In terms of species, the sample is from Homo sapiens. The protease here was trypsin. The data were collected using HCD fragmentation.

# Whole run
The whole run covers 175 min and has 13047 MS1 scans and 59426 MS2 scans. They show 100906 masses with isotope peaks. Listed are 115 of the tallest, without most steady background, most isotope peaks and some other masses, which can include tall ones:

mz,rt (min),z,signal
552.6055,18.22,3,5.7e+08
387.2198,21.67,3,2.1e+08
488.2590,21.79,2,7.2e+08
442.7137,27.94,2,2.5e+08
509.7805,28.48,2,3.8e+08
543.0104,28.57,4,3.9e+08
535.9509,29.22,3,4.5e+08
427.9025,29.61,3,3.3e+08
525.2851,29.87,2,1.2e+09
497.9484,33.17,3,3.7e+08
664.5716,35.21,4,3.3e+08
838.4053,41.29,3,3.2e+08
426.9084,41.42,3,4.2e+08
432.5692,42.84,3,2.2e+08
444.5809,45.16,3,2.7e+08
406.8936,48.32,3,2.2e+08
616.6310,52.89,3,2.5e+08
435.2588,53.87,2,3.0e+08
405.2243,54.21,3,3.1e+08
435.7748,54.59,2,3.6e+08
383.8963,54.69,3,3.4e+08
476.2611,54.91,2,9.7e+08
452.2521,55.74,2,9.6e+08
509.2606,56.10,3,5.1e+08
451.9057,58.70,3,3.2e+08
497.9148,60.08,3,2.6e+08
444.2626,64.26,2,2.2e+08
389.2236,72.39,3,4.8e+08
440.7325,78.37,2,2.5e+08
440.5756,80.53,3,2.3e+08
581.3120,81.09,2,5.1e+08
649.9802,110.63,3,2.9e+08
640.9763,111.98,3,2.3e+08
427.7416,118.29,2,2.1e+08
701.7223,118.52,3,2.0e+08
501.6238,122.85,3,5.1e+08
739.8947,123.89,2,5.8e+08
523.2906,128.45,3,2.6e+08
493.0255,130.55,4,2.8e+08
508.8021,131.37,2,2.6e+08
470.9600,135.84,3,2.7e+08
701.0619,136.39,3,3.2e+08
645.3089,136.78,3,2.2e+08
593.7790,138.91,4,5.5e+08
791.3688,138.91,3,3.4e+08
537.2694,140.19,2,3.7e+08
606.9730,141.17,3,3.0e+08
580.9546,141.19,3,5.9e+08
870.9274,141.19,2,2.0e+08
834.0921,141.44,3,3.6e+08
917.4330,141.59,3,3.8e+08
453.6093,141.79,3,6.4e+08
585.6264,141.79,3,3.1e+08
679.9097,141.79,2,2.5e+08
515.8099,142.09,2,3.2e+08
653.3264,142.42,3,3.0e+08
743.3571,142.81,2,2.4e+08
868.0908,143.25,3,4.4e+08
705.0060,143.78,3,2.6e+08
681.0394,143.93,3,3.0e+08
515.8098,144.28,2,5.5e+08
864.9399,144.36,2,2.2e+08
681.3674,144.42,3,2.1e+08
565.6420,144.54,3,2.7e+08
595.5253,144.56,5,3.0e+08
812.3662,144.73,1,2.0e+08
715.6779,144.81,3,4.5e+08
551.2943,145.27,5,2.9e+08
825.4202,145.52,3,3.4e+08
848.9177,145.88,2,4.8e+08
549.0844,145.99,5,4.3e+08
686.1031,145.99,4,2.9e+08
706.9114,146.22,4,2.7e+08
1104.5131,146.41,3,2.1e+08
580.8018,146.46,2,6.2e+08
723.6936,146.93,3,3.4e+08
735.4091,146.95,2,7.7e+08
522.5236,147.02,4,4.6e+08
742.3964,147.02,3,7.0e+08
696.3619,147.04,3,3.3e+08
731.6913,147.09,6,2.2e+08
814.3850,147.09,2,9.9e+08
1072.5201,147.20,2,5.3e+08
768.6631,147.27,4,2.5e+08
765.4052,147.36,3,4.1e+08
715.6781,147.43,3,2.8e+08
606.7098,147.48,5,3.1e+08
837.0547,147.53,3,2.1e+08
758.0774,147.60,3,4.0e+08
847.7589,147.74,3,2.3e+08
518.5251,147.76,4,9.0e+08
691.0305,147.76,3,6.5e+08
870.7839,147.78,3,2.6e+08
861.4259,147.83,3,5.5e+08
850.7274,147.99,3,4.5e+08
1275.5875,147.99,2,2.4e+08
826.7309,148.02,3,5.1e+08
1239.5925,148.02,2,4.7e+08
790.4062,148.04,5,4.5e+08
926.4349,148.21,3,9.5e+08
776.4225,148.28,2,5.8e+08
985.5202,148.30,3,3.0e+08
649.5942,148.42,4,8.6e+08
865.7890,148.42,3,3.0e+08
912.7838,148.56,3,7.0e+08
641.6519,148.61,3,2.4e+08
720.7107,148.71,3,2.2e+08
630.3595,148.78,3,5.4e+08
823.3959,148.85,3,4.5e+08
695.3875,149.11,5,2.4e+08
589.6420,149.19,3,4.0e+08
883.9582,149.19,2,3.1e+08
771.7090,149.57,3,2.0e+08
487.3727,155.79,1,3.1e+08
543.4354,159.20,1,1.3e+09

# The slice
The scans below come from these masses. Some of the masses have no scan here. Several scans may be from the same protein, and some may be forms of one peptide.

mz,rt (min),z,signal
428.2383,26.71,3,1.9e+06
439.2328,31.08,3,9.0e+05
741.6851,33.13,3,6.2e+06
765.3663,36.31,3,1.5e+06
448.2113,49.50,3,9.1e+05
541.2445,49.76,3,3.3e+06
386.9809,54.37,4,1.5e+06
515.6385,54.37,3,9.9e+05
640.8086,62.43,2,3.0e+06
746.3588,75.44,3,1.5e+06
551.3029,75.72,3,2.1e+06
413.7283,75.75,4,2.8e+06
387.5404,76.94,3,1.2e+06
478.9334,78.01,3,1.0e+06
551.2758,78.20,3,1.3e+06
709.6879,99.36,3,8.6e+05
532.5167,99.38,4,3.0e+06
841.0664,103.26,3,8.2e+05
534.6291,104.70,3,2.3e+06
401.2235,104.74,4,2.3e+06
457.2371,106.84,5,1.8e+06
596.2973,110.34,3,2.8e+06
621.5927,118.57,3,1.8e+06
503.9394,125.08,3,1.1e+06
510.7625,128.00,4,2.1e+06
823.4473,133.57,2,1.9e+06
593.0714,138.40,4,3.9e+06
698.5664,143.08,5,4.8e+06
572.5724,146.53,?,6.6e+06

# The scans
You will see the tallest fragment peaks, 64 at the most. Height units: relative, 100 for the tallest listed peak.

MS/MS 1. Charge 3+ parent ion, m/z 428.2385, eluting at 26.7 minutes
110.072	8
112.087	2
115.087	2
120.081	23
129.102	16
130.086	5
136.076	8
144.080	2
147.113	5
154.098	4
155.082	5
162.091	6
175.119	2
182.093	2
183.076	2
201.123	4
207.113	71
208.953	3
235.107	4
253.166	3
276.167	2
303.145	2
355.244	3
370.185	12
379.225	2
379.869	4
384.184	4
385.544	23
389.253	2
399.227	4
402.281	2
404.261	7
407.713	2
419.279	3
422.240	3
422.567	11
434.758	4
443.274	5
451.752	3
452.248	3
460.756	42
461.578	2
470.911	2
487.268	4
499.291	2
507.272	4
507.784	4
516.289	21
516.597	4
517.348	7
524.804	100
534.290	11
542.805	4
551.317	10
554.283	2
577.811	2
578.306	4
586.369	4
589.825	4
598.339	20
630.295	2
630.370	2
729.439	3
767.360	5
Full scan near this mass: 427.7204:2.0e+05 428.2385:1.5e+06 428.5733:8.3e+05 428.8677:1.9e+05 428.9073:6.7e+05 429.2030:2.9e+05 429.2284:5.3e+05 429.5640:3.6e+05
Matched peaks:
- y8++, 524.804
- a2, 207.113
- immonium F, 120.081
- y8-NH3++, 516.289
- y9++, 598.339
- y1-H2O, 129.102
- prec-NH3+++, 422.567
- immonium Y, 136.076
- y7++, 443.274
- y1, 147.113
- y1-NH3, 130.086
- b2, 235.107
- y9-NH3++, 589.825
- y9+++, 399.227
- y7-NH3++, 434.758
- y6, 729.439
- prec-H2O+++, 422.240
- y3, 402.281
- y5, 630.370
- immonium R-NH3, 112.087
Sequences that fit:
- SFYRVNNVRK (99%)

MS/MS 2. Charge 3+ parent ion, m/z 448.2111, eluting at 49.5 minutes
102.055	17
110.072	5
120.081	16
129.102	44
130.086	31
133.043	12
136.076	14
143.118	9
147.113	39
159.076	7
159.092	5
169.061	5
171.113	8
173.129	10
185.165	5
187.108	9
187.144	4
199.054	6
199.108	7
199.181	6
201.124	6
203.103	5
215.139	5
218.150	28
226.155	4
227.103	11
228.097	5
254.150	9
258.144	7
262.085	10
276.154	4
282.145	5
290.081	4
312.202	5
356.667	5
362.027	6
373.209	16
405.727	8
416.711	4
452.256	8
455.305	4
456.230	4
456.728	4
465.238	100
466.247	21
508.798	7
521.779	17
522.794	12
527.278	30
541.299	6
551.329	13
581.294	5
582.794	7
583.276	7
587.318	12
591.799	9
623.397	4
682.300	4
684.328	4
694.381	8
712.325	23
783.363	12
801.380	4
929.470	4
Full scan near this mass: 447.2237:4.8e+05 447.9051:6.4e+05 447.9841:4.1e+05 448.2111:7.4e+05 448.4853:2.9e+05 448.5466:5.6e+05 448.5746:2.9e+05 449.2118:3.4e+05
Matched peaks:
- y1-H2O, 129.102
- y1, 147.113
- y1-NH3, 130.086
- y9++, 527.278
- immonium E, 102.055
- immonium Y, 136.076
- a1, 133.043
- a2, 262.085
- y10++, 591.799
- y7++, 405.727
- y10-H2O++, 582.794
- b2, 290.081
Sequences that fit:
- C[+57.0215]EGWYRGVSTK (90%)

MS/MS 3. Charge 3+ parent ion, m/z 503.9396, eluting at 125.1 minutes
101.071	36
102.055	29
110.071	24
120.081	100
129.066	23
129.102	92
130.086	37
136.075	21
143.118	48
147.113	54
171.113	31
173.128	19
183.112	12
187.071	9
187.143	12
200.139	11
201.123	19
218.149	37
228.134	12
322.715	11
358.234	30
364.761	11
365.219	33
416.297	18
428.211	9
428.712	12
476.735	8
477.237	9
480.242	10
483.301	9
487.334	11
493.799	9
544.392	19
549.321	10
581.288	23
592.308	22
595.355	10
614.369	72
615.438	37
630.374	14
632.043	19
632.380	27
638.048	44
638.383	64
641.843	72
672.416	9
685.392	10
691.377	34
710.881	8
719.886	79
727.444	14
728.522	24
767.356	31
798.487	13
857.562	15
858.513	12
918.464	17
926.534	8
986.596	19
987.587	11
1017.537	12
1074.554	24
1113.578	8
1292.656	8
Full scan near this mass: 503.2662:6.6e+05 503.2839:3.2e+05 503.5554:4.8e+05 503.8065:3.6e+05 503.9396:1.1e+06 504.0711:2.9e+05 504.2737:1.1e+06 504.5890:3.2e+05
Matched peaks:
- immonium F, 120.081
- y1-H2O, 129.102
- y13++, 719.886
- y11++, 641.843
- y1, 147.113
- LG-CO internal, 143.118
- y1-NH3, 130.086
- y2, 218.149
- a2, 101.071
- y12++, 691.377
- y3, 365.219
- LG internal, 171.113
- y7, 767.356
- immonium E, 102.055
- b2, 129.066
- y5, 581.288
- y10++, 592.308
- y2-NH3, 201.123
- b6, 630.374
- b3, 228.134
- y3++, 183.112
- a3, 200.139
- y4, 480.242
- GE internal, 187.071
- b5, 483.301
- y13-H2O++, 710.881
- b12, 1292.656
Sequences that fit:
- AGVVRFLGETDFAK (99%)

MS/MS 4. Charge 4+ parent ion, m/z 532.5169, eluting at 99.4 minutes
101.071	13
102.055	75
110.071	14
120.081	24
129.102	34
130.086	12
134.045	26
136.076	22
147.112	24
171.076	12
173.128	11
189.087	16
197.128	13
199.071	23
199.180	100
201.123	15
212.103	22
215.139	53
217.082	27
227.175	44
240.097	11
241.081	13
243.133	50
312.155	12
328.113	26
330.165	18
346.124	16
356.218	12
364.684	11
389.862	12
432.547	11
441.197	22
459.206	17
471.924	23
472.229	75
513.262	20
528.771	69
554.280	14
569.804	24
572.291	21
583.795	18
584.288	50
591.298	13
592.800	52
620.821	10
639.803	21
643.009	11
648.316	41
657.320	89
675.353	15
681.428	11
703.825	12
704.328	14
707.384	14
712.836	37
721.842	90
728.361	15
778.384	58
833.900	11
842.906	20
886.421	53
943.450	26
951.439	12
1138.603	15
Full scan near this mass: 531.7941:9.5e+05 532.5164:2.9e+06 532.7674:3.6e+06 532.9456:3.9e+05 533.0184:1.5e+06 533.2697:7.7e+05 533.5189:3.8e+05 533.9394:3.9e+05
Matched peaks:
- a2, 199.180
- y12++, 721.842
- y11++, 657.320
- y8++, 472.229
- immonium E, 102.055
- y9++, 528.771
- y13++, 778.384
- LE-CO internal, 215.139
- y15++, 886.421
- y10++, 592.800
- LE internal, 243.133
- y10-NH3++, 584.288
- b2, 227.175
- y11-H2O++, 648.316
- y12-H2O++, 712.836
- y1-H2O, 129.102
- ES internal, 217.082
- ESE-H2O internal, 328.113
- y1, 147.112
- ES-H2O internal, 199.071
- b5, 572.291
- y14++, 842.906
- y10-H2O++, 583.795
- LES internal, 330.165
- LESE internal, 459.206
- ES-CO internal, 189.087
- ESE internal, 346.124
- y2-NH3, 201.123
- y6, 728.361
- immonium H, 110.071
- b5-H2O, 554.280
- y5, 591.298
- immonium Q, 101.071
- b3, 356.218
- y1-NH3, 130.086
- LES-H2O internal, 312.155
- y6++, 364.684
- y14-H2O++, 833.900
Sequences that fit:
- ILESELEEQLSQHRGC[+57.0215]AK (99%)

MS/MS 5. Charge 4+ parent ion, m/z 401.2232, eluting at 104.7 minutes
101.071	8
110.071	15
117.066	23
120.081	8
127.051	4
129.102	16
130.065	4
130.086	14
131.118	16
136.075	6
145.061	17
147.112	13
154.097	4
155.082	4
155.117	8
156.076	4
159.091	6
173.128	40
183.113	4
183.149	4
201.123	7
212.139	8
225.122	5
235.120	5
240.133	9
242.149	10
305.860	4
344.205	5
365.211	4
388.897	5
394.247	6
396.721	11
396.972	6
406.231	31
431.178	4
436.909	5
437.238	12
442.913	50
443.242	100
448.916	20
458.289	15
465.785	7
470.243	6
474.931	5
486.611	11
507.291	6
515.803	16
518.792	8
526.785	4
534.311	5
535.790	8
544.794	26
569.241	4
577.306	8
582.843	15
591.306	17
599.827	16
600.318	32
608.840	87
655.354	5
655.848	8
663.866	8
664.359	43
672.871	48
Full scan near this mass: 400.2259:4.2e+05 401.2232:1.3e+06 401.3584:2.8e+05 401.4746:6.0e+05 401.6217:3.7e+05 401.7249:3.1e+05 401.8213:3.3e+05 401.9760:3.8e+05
Matched peaks:
- y9++, 608.840
- b11+++, 442.913
- y10++, 672.871
- y10-NH3++, 664.359
- SL-CO internal, 173.128
- y9+++, 406.231
- a2, 117.066
- y10+++, 448.916
- b2, 145.061
- y1-H2O, 129.102
- y8++, 515.803
- y7++, 458.289
- y1-NH3, 130.086
- y1, 147.112
- prec-H2O++++, 396.721
- y11+++, 486.611
- LQ internal, 242.149
- b3-H2O, 240.133
- b11++, 663.866
- immonium Q, 101.071
- SL internal, 201.123
- y8-NH3++, 507.291
- immonium W, 159.091
- prec-H2O++++ isotope, 396.972
- y8+++, 344.205
- b11-NH3++, 655.354
- y11++++, 365.211
- SL-H2O internal, 183.113
- b2-H2O, 127.051
- y7+++, 305.860
Sequences that fit:
- GSLQWDRITRLEK (99%)

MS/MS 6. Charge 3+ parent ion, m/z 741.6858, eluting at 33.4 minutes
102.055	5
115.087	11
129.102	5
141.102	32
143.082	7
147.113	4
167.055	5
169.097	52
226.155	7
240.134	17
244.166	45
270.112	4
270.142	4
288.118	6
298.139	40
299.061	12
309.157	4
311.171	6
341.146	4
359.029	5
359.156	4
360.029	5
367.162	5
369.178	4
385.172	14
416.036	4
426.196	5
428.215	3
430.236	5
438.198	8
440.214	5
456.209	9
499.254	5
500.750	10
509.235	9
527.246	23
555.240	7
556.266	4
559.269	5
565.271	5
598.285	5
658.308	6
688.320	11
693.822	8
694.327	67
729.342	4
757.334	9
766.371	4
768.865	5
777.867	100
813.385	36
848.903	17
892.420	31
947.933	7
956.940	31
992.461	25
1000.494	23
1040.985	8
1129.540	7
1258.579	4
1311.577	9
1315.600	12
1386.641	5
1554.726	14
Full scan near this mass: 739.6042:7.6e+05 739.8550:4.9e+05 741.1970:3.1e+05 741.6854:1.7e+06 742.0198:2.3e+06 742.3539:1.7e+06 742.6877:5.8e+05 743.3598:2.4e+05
Matched peaks:
- y15++, 777.867
- y21+++, 694.327
- AP internal, 169.097
- y2, 244.166
- PAE internal, 298.139
- y16++, 813.385
- AP-CO internal, 141.102
- y18++, 892.420
- y19++, 956.940
- y20++, 992.461
- b6, 527.246
- y9, 1000.494
- y17++, 848.903
- b3, 240.134
- y15, 1554.726
- PAES internal, 385.172
- y12, 1315.600
- a2, 115.087
- y6, 688.320
- y9++, 500.750
- PAESA internal, 456.209
- b6-H2O, 509.235
- y21++, 1040.985
- y13++, 693.822
- b2, 143.082
- y19-H2O++, 947.933
- PAAGEE internal, 555.240
- y10, 1129.540
- y2-H2O, 226.155
- b4, 311.171
- y12++, 658.308
- AES internal, 288.118
- y1-H2O, 129.102
- b7, 598.285
- y13, 1386.641
- y5, 559.269
- PAAGE internal, 426.196
- y15-H2O++, 768.865
- a6, 499.254
- b5, 440.214
- y10++, 565.271
- immonium E, 102.055
- y10-H2O++, 556.266
- APAE internal, 369.178
- y11, 1258.579
- AESA internal, 359.156
- b9, 766.371
- y1, 147.113
- y14++, 729.342
Sequences that fit:
- AAPAESAAPAAGEEPSKEEGEPK (99%)

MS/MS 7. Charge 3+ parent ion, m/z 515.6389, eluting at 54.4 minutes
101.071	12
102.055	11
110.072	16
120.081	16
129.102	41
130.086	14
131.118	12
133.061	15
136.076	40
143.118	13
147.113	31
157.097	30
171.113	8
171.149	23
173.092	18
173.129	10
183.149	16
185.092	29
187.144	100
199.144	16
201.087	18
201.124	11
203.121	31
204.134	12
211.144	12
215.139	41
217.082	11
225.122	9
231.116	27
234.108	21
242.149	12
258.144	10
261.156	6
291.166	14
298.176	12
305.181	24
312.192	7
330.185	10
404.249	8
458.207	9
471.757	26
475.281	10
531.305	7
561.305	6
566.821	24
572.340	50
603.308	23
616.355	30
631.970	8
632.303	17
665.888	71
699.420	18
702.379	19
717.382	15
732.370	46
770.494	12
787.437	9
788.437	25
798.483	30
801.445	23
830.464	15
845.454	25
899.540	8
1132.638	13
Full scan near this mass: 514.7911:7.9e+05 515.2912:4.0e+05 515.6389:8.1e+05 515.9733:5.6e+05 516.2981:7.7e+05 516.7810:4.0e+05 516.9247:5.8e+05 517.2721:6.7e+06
Matched peaks:
- a2, 187.144
- y12++, 665.888
- y1-H2O, 129.102
- b2, 215.139
- y1, 147.113
- y11++, 616.355
- y10++, 566.821
- y1-NH3, 130.086
- y10, 1132.638
- VAA internal, 242.149
- immonium E, 102.055
- y2-H2O, 258.144
- b9, 899.540
- y3, 404.249
- y9++, 531.305
Sequences that fit:
- TIVVAASTRLEKEK (99%)

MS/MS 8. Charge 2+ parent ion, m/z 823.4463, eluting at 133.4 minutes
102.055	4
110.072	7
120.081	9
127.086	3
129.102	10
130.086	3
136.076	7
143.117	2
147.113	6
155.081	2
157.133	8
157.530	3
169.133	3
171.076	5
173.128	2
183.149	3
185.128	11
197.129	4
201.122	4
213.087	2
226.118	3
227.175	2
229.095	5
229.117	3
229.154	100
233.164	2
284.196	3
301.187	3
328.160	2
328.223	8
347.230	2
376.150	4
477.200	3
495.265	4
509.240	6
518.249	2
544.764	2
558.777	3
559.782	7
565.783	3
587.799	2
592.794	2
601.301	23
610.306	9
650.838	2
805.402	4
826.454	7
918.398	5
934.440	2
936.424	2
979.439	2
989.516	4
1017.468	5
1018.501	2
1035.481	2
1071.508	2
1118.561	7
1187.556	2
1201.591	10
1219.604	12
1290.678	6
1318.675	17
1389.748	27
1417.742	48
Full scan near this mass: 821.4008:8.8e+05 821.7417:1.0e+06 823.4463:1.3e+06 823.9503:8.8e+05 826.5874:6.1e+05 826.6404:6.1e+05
Matched peaks:
- y2, 229.154
- b13, 1417.742
- a13, 1389.748
- b11-H2O++, 601.301
- b12, 1318.675
- b11, 1219.604
- b2, 185.128
- b11-H2O, 1201.591
- b11++, 610.306
- y3, 328.223
- a2, 157.133
- b10++, 559.782
- immonium Y, 136.076
- b8, 826.454
- b10, 1118.561
- a12, 1290.678
- TV internal, 201.122
- b9++, 495.265
- b9, 989.516
- VP internal, 197.129
- immonium E, 102.055
- b3, 284.196
- VP-CO internal, 169.133
- b12-H2O++, 650.838
- TV-CO internal, 173.128
Sequences that fit:
- AIVSNRGQYETVVPL (99%)

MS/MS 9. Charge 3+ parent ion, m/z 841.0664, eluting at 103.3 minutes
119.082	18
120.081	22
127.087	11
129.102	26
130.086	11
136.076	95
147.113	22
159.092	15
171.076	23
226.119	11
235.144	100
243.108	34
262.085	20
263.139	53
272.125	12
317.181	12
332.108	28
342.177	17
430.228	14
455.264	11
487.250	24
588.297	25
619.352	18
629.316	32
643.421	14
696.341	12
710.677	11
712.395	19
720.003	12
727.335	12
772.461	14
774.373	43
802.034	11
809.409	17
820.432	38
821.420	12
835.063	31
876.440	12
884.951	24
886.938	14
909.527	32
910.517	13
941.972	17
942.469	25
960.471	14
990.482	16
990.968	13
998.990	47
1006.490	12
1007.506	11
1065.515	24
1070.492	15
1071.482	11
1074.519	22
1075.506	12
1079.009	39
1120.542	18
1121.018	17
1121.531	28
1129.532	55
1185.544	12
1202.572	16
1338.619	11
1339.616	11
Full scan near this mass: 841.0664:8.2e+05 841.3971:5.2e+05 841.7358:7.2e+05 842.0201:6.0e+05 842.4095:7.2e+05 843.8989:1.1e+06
Matched peaks:
- a2, 235.144
- immonium Y, 136.076
- y18++, 1129.532
- b2, 263.139
- y16++, 998.990
- y17++, 1079.009
- y13++, 820.432
- y7, 909.527
- prec-NH3+++, 835.063
- y1-H2O, 129.102
- y15++ isotope, 942.469
- y14++, 884.951
- y1, 147.113
- TC[+57.0215] internal, 262.085
- y11++, 712.395
- y10++, 619.352
- y18-H2O++, 1120.542
- y15++, 941.972
- y18-NH3++, 1121.018
- y16-NH3++, 990.482
- immonium W, 159.092
- y17-NH3++, 1070.492
- y6, 772.461
- y5, 643.421
- y14-NH3++, 876.440
- y7++, 455.264
- y1-NH3, 130.086
Sequences that fit:
- VYTC[+57.0215]NNESEWSQIHENIIRK as its M+1 isotope (99%)

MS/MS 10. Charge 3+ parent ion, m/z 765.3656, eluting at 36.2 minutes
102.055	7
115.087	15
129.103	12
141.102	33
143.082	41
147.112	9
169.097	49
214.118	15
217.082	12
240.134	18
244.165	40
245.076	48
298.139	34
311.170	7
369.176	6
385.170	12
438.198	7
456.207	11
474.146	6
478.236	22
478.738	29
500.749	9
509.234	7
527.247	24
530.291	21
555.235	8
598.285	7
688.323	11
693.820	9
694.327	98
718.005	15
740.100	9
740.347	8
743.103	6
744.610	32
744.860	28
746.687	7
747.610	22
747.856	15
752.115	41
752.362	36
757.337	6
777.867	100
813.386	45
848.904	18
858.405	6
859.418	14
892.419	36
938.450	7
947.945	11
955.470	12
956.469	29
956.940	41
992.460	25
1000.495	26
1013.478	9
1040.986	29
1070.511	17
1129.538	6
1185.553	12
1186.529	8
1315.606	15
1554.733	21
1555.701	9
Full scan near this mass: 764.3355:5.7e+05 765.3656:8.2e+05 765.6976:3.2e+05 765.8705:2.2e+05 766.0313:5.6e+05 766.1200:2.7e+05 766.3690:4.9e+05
Compared with scan 6, the neutral mass is about 71.04 Da heavier. The peaks in common include scan 6's y15++, y16++, y17++, y18++, y19++, y20++, y21++ and y21+++. Moved by the same mass: scan 6's b3 to 311.170 (b4 here), b6 to 598.285 (b7 here).
Matched peaks:
- y15++, 777.867
- y21+++, 694.327
- AP internal, 169.097
- y16++, 813.386
- b2, 143.082
- y19++, 956.940
- y2, 244.165
- y18++, 892.419
- PAE internal, 298.139
- AP-CO internal, 141.102
- y21++, 1040.986
- y9, 1000.495
- y20++, 992.460
- PAESAA internal, 527.247
- y15, 1554.733
- y17++, 848.904
- AAP internal, 240.134
- y12, 1315.606
- b3, 214.118
- a2, 115.087
- y22+++, 718.005
- ES internal, 217.082
- PAES internal, 385.170
- y1-H2O, 129.103
- PAESA internal, 456.207
- y19-H2O++, 947.945
- y6, 688.323
- y9++, 500.749
- y1, 147.112
- y13++, 693.820
- b9, 740.347
- b7, 598.285
- immonium E, 102.055
- b4, 311.170
- y10, 1129.538
- APAE internal, 369.176
Sequences that fit:
- AAAPAESAAPAAGEEPSKEEGEPK (99%)

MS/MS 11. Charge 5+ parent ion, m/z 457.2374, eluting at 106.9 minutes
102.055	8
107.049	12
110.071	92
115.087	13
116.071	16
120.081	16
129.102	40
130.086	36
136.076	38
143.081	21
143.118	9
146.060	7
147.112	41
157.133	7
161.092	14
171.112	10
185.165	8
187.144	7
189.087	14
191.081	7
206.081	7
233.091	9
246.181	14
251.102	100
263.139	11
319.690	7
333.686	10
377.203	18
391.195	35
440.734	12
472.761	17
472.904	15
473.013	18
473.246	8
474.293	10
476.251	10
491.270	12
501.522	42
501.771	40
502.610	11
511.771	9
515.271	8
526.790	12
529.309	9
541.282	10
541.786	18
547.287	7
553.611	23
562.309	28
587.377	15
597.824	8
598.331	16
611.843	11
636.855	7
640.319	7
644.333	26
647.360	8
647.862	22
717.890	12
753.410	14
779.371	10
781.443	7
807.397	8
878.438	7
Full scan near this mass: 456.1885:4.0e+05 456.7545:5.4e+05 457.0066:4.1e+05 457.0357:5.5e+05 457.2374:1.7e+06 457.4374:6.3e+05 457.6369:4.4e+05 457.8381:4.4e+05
Matched peaks:
- a2, 251.102
- immonium H, 110.071
- y1, 147.112
- y1-H2O, 129.102
- immonium Y, 136.076
- y1-NH3, 130.086
- y11++, 562.309
- y5, 587.377
- y2, 246.181
- y9++, 491.270
- y10++, 526.790
- y12++, 611.843
- y4, 474.293
- b15++, 779.371
- immonium E, 102.055
Sequences that fit:
- DYDSRTALHVAAAEGHIEVVK as its M+1 isotope (99%)

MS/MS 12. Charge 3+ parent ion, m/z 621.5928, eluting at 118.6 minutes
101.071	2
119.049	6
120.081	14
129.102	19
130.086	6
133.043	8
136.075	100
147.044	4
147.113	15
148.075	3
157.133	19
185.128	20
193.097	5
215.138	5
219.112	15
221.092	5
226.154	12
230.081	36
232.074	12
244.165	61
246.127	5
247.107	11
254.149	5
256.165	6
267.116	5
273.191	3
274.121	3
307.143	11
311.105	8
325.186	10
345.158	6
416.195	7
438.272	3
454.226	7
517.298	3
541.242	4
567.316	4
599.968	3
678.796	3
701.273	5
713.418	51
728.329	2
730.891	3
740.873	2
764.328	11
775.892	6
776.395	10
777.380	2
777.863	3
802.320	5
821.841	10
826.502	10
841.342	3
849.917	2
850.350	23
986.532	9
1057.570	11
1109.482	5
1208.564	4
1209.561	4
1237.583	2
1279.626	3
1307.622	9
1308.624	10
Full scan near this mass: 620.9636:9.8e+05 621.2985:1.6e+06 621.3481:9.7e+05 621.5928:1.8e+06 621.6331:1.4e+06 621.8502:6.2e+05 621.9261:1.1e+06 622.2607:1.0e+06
Matched peaks:
- immonium Y, 136.075
- y14++, 850.350
- y1-H2O, 129.102
- y1, 147.113
- immonium F, 120.081
- y12++, 764.328
- y2, 307.143
- y13++, 821.841
- immonium C(cam), 133.043
- y1-NH3, 130.086
- y5, 701.273
- a2, 193.097
- y6, 802.320
- b2, 221.092
- y4, 541.242
- y14-H2O++, 841.342
Sequences that fit:
- YGDGYRMAFTC[+57.0215]SFC[+57.0215]K (99%)

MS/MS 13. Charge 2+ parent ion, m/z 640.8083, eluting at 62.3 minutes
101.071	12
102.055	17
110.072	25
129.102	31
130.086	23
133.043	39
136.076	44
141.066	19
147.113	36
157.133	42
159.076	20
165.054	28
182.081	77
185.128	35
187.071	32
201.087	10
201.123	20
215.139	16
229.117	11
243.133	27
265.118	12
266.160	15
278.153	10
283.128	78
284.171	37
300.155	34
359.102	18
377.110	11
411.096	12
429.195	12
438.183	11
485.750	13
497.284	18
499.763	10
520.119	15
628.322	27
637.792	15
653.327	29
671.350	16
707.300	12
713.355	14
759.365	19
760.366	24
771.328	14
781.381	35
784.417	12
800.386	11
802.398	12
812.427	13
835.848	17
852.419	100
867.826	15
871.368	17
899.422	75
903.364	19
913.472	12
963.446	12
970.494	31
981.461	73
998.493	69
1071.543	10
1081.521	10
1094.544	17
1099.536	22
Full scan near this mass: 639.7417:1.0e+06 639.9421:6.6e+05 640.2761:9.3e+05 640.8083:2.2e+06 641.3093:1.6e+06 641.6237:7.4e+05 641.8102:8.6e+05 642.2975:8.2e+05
Matched peaks:
- y7, 852.419
- y2, 283.128
- y1, 182.081
- b8, 899.422
- y8, 981.461
- b9, 998.493
- immonium Y, 136.076
- y6, 781.381
- b3, 300.155
- b2, 187.071
- a9, 970.494
- y5, 653.327
- LE internal, 243.133
- b10, 1099.536
- a2, 159.076
- VT internal, 201.123
- y9, 1094.544
- immonium E, 102.055
- LE-CO internal, 215.139
- immonium Q, 101.071
- y8-H2O, 963.446
- b4, 429.195
- y2-H2O, 265.118
- DL internal, 229.117
- EA internal, 201.087
- a10, 1071.543
- b10-H2O, 1081.521
Sequences that fit:
- ADLEAQRDVTY (99%)

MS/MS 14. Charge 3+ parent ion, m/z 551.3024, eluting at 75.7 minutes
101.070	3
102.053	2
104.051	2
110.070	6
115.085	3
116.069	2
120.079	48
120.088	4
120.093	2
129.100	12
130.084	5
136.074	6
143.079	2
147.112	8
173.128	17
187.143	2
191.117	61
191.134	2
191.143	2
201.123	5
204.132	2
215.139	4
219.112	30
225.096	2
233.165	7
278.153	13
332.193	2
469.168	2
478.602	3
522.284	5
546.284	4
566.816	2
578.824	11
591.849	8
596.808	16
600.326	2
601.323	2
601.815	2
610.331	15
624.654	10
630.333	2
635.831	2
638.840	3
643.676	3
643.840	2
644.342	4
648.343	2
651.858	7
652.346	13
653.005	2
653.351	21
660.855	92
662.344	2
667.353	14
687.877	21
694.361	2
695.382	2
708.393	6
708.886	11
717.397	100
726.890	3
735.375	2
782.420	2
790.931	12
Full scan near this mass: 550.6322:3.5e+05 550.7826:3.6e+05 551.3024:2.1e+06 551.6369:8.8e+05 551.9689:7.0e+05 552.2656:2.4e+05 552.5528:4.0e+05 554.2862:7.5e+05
Matched peaks:
- y12++, 717.397
- y11++, 660.855
- a2, 191.117
- immonium F, 120.079
- b2, 219.112
- b12++, 687.877
- y10++, 610.331
- y2, 278.153
- y11-NH3++, 652.346
- y1-H2O, 129.100
- y13++, 790.931
- y12-NH3++, 708.886
- y1, 147.112
- y12-H2O++, 708.393
- y1-NH3, 130.084
- IT internal, 215.139
- immonium Q, 101.070
- y12+++, 478.602
- immonium M, 104.051
- y5-H2O, 630.333
- IT-CO internal, 187.143
- y9++, 566.816
- b3, 332.193
- y13-NH3++, 782.420
- y5, 648.343
- y10-H2O++, 601.323
- y10-NH3++, 601.815
Sequences that fit:
- AFITSTRQVVRDMK (99%)

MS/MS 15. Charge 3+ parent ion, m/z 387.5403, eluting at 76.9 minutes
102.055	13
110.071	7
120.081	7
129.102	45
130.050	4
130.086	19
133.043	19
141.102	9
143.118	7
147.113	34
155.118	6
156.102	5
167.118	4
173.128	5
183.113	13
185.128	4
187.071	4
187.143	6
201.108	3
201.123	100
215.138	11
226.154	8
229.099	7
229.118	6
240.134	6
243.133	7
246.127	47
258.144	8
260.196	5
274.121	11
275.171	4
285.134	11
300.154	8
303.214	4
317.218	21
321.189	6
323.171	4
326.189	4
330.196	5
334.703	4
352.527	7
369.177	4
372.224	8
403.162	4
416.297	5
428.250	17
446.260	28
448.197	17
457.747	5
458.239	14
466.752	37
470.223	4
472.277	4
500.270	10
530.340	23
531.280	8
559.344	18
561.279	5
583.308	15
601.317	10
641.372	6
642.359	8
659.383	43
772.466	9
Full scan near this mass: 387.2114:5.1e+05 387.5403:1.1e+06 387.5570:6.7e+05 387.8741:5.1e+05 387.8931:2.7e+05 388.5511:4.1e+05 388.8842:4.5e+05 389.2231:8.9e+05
Matched peaks:
- a2, 201.123
- LC[+57.0215]-CO internal, 246.127
- y1-H2O, 129.102
- y5, 659.383
- y7++, 466.752
- y1, 147.113
- y4, 530.340
- y1-NH3, 130.086
- immonium C(cam), 133.043
- y7-NH3++, 458.239
- immonium E, 102.055
- LC[+57.0215] internal, 274.121
- LE-CO internal, 215.138
- y6, 772.466
- y5-NH3, 642.359
- LE internal, 243.133
- y5-H2O++, 321.189
- b2, 229.118
- y5-H2O, 641.372
- y7-H2O++, 457.747
- y5++, 330.196
- y3, 416.297
- y2, 303.214
- C[+57.0215]LE internal, 403.162
Sequences that fit:
- DLC[+57.0215]LENLRK (99%)
Probable co-eluting peptide: KEELTLEGIK, charge 3, m/z 387.22; its peaks: b2 258.144, y2 260.196, y3 317.218, y4 446.260, b4 500.270, y5 559.344, b5 601.317

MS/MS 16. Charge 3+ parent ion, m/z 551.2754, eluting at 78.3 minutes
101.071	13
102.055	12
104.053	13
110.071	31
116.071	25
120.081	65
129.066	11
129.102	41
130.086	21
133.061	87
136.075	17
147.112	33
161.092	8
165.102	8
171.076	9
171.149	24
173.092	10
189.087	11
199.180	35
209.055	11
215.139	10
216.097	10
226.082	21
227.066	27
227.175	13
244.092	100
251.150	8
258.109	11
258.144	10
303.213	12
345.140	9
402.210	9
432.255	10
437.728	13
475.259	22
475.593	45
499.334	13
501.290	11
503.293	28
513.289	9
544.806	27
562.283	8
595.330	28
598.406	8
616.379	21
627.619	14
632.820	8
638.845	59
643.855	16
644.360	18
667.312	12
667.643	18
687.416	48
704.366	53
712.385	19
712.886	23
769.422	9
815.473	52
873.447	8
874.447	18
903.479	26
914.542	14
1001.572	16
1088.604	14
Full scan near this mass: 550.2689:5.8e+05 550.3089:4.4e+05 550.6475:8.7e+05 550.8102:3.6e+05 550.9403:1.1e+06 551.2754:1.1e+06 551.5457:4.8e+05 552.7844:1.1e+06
Matched peaks:
- b2, 244.092
- y12++, 638.845
- y13++, 704.366
- y7, 815.473
- y6, 687.416
- y1-H2O, 129.102
- y1, 147.112
- y11++, 595.330
- y4, 503.293
- b2-NH3, 227.066
- y10++, 544.806
- y1-NH3, 130.086
- b2-H2O, 226.082
- y5, 616.379
- y9, 1001.572
- y8, 914.542
- y10, 1088.604
- immonium M, 104.053
- immonium Q, 101.071
- immonium E, 102.055
- y2, 303.213
- ST internal, 189.087
- y9++, 501.290
- a2, 216.097
- y3, 432.255
- ST-H2O internal, 171.076
- ST-CO internal, 161.092
Sequences that fit:
- DQMSTSSVQALAERK as its M+1 isotope (99%)

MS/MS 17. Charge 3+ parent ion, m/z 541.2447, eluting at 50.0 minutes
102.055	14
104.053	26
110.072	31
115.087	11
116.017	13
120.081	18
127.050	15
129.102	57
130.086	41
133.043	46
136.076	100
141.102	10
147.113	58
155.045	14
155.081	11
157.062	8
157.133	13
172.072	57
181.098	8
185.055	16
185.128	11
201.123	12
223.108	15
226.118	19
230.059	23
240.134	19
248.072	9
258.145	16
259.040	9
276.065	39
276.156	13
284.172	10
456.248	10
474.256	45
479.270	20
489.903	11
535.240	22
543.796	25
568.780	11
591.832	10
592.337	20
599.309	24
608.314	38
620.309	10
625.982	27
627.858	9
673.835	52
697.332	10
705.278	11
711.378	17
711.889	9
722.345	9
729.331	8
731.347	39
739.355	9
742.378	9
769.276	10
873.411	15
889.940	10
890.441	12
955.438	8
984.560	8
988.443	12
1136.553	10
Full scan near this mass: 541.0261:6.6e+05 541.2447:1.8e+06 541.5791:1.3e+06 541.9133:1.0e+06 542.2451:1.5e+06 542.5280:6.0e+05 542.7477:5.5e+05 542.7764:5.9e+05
Matched peaks:
- y1, 147.113
- y1-H2O, 129.102
- y11++, 673.835
- a1, 133.043
- y4, 474.256
- y1-NH3, 130.086
- y12++, 731.347
- b2, 276.065
- y10++, 608.314
- immonium M, 104.053
- y9++, 543.796
- y10-H2O++, 599.309
- prec-H2O+++, 535.240
- y8++, 479.270
- y2-H2O, 258.145
- immonium E, 102.055
- y2, 276.156
- y4-H2O, 456.248
- a2, 248.072
- y12-H2O++, 722.345
Sequences that fit:
- C[+57.0215]DMEEERVVPTEK (99%)

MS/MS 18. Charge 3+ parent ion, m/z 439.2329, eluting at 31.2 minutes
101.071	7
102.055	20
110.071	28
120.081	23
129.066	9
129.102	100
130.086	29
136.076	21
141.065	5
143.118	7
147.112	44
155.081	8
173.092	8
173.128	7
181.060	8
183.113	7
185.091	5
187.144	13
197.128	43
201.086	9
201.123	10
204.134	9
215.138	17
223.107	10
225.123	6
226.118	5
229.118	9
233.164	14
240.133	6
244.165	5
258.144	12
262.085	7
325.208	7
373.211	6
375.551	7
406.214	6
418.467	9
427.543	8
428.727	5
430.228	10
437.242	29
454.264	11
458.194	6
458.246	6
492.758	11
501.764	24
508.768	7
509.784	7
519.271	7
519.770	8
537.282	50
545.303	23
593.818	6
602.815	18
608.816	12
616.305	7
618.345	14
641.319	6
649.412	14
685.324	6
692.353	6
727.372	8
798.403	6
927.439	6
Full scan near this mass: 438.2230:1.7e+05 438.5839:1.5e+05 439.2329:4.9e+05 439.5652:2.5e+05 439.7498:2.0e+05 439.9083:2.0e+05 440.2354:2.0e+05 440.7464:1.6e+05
Matched peaks:
- y1-H2O, 129.102
- y9++, 537.282
- y1, 147.112
- y1-NH3, 130.086
- y7++, 437.242
- y8++, 501.764
- a1, 102.055
- a2, 215.138
- y2-H2O, 258.144
- y8-H2O++, 492.758
- b6, 727.372
- immonium Q, 101.071
- y10++, 593.818
- b7, 798.403
- b8, 927.439
- b2-H2O, 225.123
- y6++, 373.211
- y7-NH3++, 428.727
Sequences that fit:
- ELAEQRAELEK (99%)

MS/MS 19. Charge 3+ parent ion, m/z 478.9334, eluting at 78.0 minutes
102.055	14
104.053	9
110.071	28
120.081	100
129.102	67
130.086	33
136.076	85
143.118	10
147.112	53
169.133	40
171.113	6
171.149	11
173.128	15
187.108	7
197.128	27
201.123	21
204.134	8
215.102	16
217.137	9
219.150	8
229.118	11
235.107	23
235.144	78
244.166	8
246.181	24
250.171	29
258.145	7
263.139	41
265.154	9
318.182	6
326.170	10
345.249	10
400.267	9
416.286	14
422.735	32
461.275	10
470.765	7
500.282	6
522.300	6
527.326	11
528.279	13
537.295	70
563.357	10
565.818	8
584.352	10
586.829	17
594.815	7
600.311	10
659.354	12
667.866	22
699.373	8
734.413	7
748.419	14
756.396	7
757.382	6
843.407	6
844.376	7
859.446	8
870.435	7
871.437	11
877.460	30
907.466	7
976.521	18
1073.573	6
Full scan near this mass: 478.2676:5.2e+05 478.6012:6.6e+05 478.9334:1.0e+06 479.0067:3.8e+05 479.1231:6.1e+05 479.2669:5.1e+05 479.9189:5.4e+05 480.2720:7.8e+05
Matched peaks:
- immonium Y, 136.076
- a2, 235.144
- y10++, 537.295
- y1-H2O, 129.102
- y1, 147.112
- b2, 263.139
- y1-NH3, 130.086
- y8, 877.460
- y9, 976.521
- y11++, 586.829
- y7, 748.419
- immonium E, 102.055
- PVE internal, 326.170
- y4, 461.275
- y8-H2O, 859.446
- y2-H2O, 258.145
- b7-H2O, 756.396
- y10, 1073.573
Sequences that fit:
- YVVPVESSLGKEK (99%)
Probable co-eluting peptide: VGRTIGDGNFAVVK, charge 3, m/z 478.27; its peaks: y2 246.181, y3 345.249, y4 416.286, b5 527.326, y5 563.357, b6 584.352, b7 699.373, y7 734.413, b9 870.435

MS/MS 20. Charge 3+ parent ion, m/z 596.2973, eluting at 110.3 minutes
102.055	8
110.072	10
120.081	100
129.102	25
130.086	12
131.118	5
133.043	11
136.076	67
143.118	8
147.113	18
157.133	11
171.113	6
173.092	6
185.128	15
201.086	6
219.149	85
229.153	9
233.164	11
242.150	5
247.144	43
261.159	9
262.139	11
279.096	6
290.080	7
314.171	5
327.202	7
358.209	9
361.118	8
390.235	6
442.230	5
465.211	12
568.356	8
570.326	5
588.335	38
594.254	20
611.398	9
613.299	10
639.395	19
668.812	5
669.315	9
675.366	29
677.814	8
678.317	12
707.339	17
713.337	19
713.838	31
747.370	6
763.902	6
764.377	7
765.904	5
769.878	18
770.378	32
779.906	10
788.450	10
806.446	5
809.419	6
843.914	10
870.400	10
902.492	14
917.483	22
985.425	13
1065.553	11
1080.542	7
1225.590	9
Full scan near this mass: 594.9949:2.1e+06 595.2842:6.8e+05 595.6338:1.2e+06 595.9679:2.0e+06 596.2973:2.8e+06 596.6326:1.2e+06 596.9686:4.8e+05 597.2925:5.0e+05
Matched peaks:
- immonium Y, 136.076
- y1-H2O, 129.102
- b8, 917.483
- y5, 594.254
- b6, 639.395
- y1, 147.113
- y6, 707.339
- y8, 985.425
- y1-NH3, 130.086
- y4, 465.211
- immonium C(cam), 133.043
- y7, 870.400
- a6, 611.398
- b5, 568.356
- a2, 143.118
- immonium E, 102.055
- b9, 1080.542
- b2, 171.113
Sequences that fit:
- AVRIQAYDYLEC[+57.0215]SAK (99%)

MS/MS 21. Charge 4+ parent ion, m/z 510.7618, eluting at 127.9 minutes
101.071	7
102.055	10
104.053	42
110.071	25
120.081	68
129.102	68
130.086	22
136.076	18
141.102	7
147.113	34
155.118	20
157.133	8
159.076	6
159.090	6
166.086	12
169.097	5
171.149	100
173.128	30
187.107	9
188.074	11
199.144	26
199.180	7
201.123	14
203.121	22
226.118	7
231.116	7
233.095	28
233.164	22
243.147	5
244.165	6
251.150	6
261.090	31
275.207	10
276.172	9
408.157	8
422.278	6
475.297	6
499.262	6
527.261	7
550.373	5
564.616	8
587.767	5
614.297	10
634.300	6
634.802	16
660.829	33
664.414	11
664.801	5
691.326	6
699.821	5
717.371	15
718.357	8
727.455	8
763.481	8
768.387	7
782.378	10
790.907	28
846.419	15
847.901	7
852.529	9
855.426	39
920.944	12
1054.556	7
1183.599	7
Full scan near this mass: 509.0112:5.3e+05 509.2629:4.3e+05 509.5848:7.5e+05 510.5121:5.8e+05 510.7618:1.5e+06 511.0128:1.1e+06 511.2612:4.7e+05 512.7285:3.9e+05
Matched peaks:
- a2, 171.149
- y1-H2O, 129.102
- immonium F, 120.081
- immonium M, 104.053
- y13++, 855.426
- y1, 147.113
- y10++, 660.829
- ME internal, 261.090
- y12++, 790.907
- ME-CO internal, 233.095
- b2, 199.144
- immonium H, 110.071
- VM-CO internal, 203.121
- y1-NH3, 130.086
- y13-H2O++, 846.419
- y11++, 717.371
- y14++, 920.944
- y5, 664.414
- y2, 275.207
- y14+++, 614.297
- immonium E, 102.055
- KF internal, 276.172
- MEF internal, 408.157
- y6, 763.481
- y9, 1183.599
- VM internal, 231.116
- y8, 1054.556
- EFLH internal, 527.261
- LH internal, 251.150
- y3, 422.278
- NK internal, 243.147
- y4, 550.373
Sequences that fit:
- VVMEFLHEC[+57.0215]MVNKFKK as its M+1 isotope (99%)

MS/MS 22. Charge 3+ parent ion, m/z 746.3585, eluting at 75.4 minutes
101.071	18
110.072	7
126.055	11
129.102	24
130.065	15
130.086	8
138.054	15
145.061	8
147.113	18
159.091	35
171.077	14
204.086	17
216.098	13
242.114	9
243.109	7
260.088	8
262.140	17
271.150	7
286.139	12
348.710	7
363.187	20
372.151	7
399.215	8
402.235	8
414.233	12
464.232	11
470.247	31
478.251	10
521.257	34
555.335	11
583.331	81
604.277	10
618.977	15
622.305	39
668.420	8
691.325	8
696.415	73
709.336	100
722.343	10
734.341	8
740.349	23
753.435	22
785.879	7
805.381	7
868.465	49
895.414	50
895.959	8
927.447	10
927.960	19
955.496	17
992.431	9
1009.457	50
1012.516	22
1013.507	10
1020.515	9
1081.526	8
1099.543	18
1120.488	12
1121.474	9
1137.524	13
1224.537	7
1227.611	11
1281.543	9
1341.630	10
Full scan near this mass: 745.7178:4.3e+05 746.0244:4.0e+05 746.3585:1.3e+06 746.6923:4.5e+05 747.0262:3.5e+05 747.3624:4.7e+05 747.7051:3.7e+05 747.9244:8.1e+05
Matched peaks:
- y7, 709.336
- b5, 583.331
- b6, 696.415
- y9, 1009.457
- y8, 895.414
- b8, 868.465
- y6, 622.305
- immonium W, 159.091
- y5, 521.257
- b4, 470.247
- y1-H2O, 129.102
- prec-NH3+++, 740.349
- b7, 753.435
- b10, 1012.516
- y3, 363.187
- b11, 1099.543
- immonium Q, 101.071
- y1, 147.113
- b9, 955.496
- y2, 262.140
- SQ internal, 216.098
- y10, 1137.524
- y10-NH3, 1120.488
- LGD internal, 286.139
- y4, 464.232
- a5, 555.335
- b12, 1227.611
- b9++, 478.251
- y9-NH3, 992.431
- a6, 668.420
- SG internal, 145.061
- y1-NH3, 130.086
- GDS internal, 260.088
- y7-H2O, 691.325
- QN internal, 243.109
- b6++, 348.710
- y11, 1224.537
- b2, 271.150
Sequences that fit:
- NRQALLGDSGSQNWSTGTTDK as its M+1 isotope (99%)

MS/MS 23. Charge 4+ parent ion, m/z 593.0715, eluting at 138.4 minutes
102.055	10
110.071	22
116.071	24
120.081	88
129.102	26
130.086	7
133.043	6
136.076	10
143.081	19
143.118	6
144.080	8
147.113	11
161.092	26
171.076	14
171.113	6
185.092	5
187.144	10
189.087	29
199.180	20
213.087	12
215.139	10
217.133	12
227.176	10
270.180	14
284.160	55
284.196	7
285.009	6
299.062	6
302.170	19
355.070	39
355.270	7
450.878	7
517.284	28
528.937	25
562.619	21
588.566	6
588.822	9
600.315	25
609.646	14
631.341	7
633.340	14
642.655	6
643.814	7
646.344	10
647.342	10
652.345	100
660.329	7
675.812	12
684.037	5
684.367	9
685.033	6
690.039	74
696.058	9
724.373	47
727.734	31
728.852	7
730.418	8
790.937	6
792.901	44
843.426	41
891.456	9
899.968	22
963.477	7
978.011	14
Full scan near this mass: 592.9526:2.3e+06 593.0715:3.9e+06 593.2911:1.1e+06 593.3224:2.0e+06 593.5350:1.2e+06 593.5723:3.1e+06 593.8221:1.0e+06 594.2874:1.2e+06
Matched peaks:
- y18+++, 652.345
- immonium F, 120.081
- y19+++, 690.039
- b3-H2O, 284.160
- y13++, 724.373
- y14++, 792.901
- y15++, 843.426
- y20+++, 727.734
- b2, 189.087
- y9++, 517.284
- y1-H2O, 129.102
- a2, 161.092
- y16+++, 600.315
- y14+++, 528.937
- immonium H, 110.071
- y16++, 899.968
- y15+++, 562.619
- LL-CO internal, 199.180
- b3, 302.170
- y17+++, 633.340
- y18++, 978.011
- b2-H2O, 171.076
- LGV internal, 270.180
- y5+++, 217.133
- y1, 147.113
- immonium E, 102.055
- TL internal, 215.139
- TL-CO internal, 187.144
- LL internal, 227.176
- y16-NH3++, 891.456
- prec-H2O++++ isotope, 588.822
- LLG internal, 284.196
- y1-NH3, 130.086
- y11++, 631.341
- prec-H2O++++, 588.566
- LG-CO internal, 143.118
- LG internal, 171.113
Sequences that fit:
- STLLGVLTHGELDNGRGFARQK (99%)

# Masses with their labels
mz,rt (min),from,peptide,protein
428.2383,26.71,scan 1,SFYRVNNVRK,DOCK3
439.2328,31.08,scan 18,ELAEQRAELEK,PCNT
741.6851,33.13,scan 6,AAPAESAAPAAGEEPSKEEGEPK,BASP1
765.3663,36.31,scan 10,AAAPAESAAPAAGEEPSKEEGEPK,BASP1
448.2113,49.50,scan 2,C[+57.0215]EGWYRGVSTK,DOCK3
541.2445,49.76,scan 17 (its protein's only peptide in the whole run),C[+57.0215]DMEEERVVPTEK,RAB3B (rests on one peptide)
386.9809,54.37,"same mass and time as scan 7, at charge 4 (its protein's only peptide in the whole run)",TIVVAASTRLEKEK,FARP2 (rests on one peptide)
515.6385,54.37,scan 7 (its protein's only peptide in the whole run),TIVVAASTRLEKEK,FARP2 (rests on one peptide)
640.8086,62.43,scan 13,ADLEAQRDVTY,RAB14
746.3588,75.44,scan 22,NRQALLGDSGSQNWSTGTTDK as its M+1 isotope,STX6
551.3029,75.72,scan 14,AFITSTRQVVRDMK,STX6
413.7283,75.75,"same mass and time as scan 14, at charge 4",AFITSTRQVVRDMK,STX6
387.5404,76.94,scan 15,DLC[+57.0215]LENLRK,PCNT
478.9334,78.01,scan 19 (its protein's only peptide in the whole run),YVVPVESSLGKEK,APAF1 (rests on one peptide)
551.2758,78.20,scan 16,DQMSTSSVQALAERK as its M+1 isotope,STX6
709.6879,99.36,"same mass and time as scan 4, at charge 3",ILESELEEQLSQHRGC[+57.0215]AK,PCNT
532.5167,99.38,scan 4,ILESELEEQLSQHRGC[+57.0215]AK,PCNT
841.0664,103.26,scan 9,VYTC[+57.0215]NNESEWSQIHENIIRK as its M+1 isotope,DOCK3
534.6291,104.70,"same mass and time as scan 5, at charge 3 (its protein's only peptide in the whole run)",GSLQWDRITRLEK,NT5DC2 (rests on one peptide)
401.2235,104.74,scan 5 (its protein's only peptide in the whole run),GSLQWDRITRLEK,NT5DC2 (rests on one peptide)
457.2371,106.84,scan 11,DYDSRTALHVAAAEGHIEVVK as its M+1 isotope,GLS2
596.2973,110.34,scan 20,AVRIQAYDYLEC[+57.0215]SAK,RHOB
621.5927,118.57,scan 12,YGDGYRMAFTC[+57.0215]SFC[+57.0215]K,ZNF326
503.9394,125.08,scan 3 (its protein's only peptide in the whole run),AGVVRFLGETDFAK,CLIP1 (rests on one peptide)
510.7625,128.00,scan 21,VVMEFLHEC[+57.0215]MVNKFKK as its M+1 isotope,ZNF326
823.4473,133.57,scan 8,AIVSNRGQYETVVPL,DOCK3
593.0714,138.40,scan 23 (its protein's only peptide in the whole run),STLLGVLTHGELDNGRGFARQK,GTPBP1 (rests on one peptide)
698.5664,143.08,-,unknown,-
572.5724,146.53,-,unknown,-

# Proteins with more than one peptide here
- Scans 1, 2, 8 and 9: 4 peptides of Dedicator of cytokinesis protein 3 (DOCK3, Q8IZD9). These scans cover residues 39-49, 67-81, 344-363 and 1444-1453 of its 2030 residues.
- Scans 4, 15 and 18: 3 peptides of Pericentrin (PCNT, O95613). These scans cover residues 355-363, 383-393 and 1438-1455 of its 3336 residues.
- Scans 6 and 10: 2 peptides of Brain acid soluble protein 1 (BASP1, P80723). These scans cover residues 126-149 of its 227 residues.
- Scans 12 and 21: 2 peptides of DBIRD complex subunit ZNF326 (ZNF326, Q5BKZ1). These scans cover residues 304-318 and 352-367 of its 582 residues.
- Scans 14, 16 and 22: 3 peptides of Syntaxin-6 (STX6, O43752). These scans cover residues 90-139 of its 255 residues.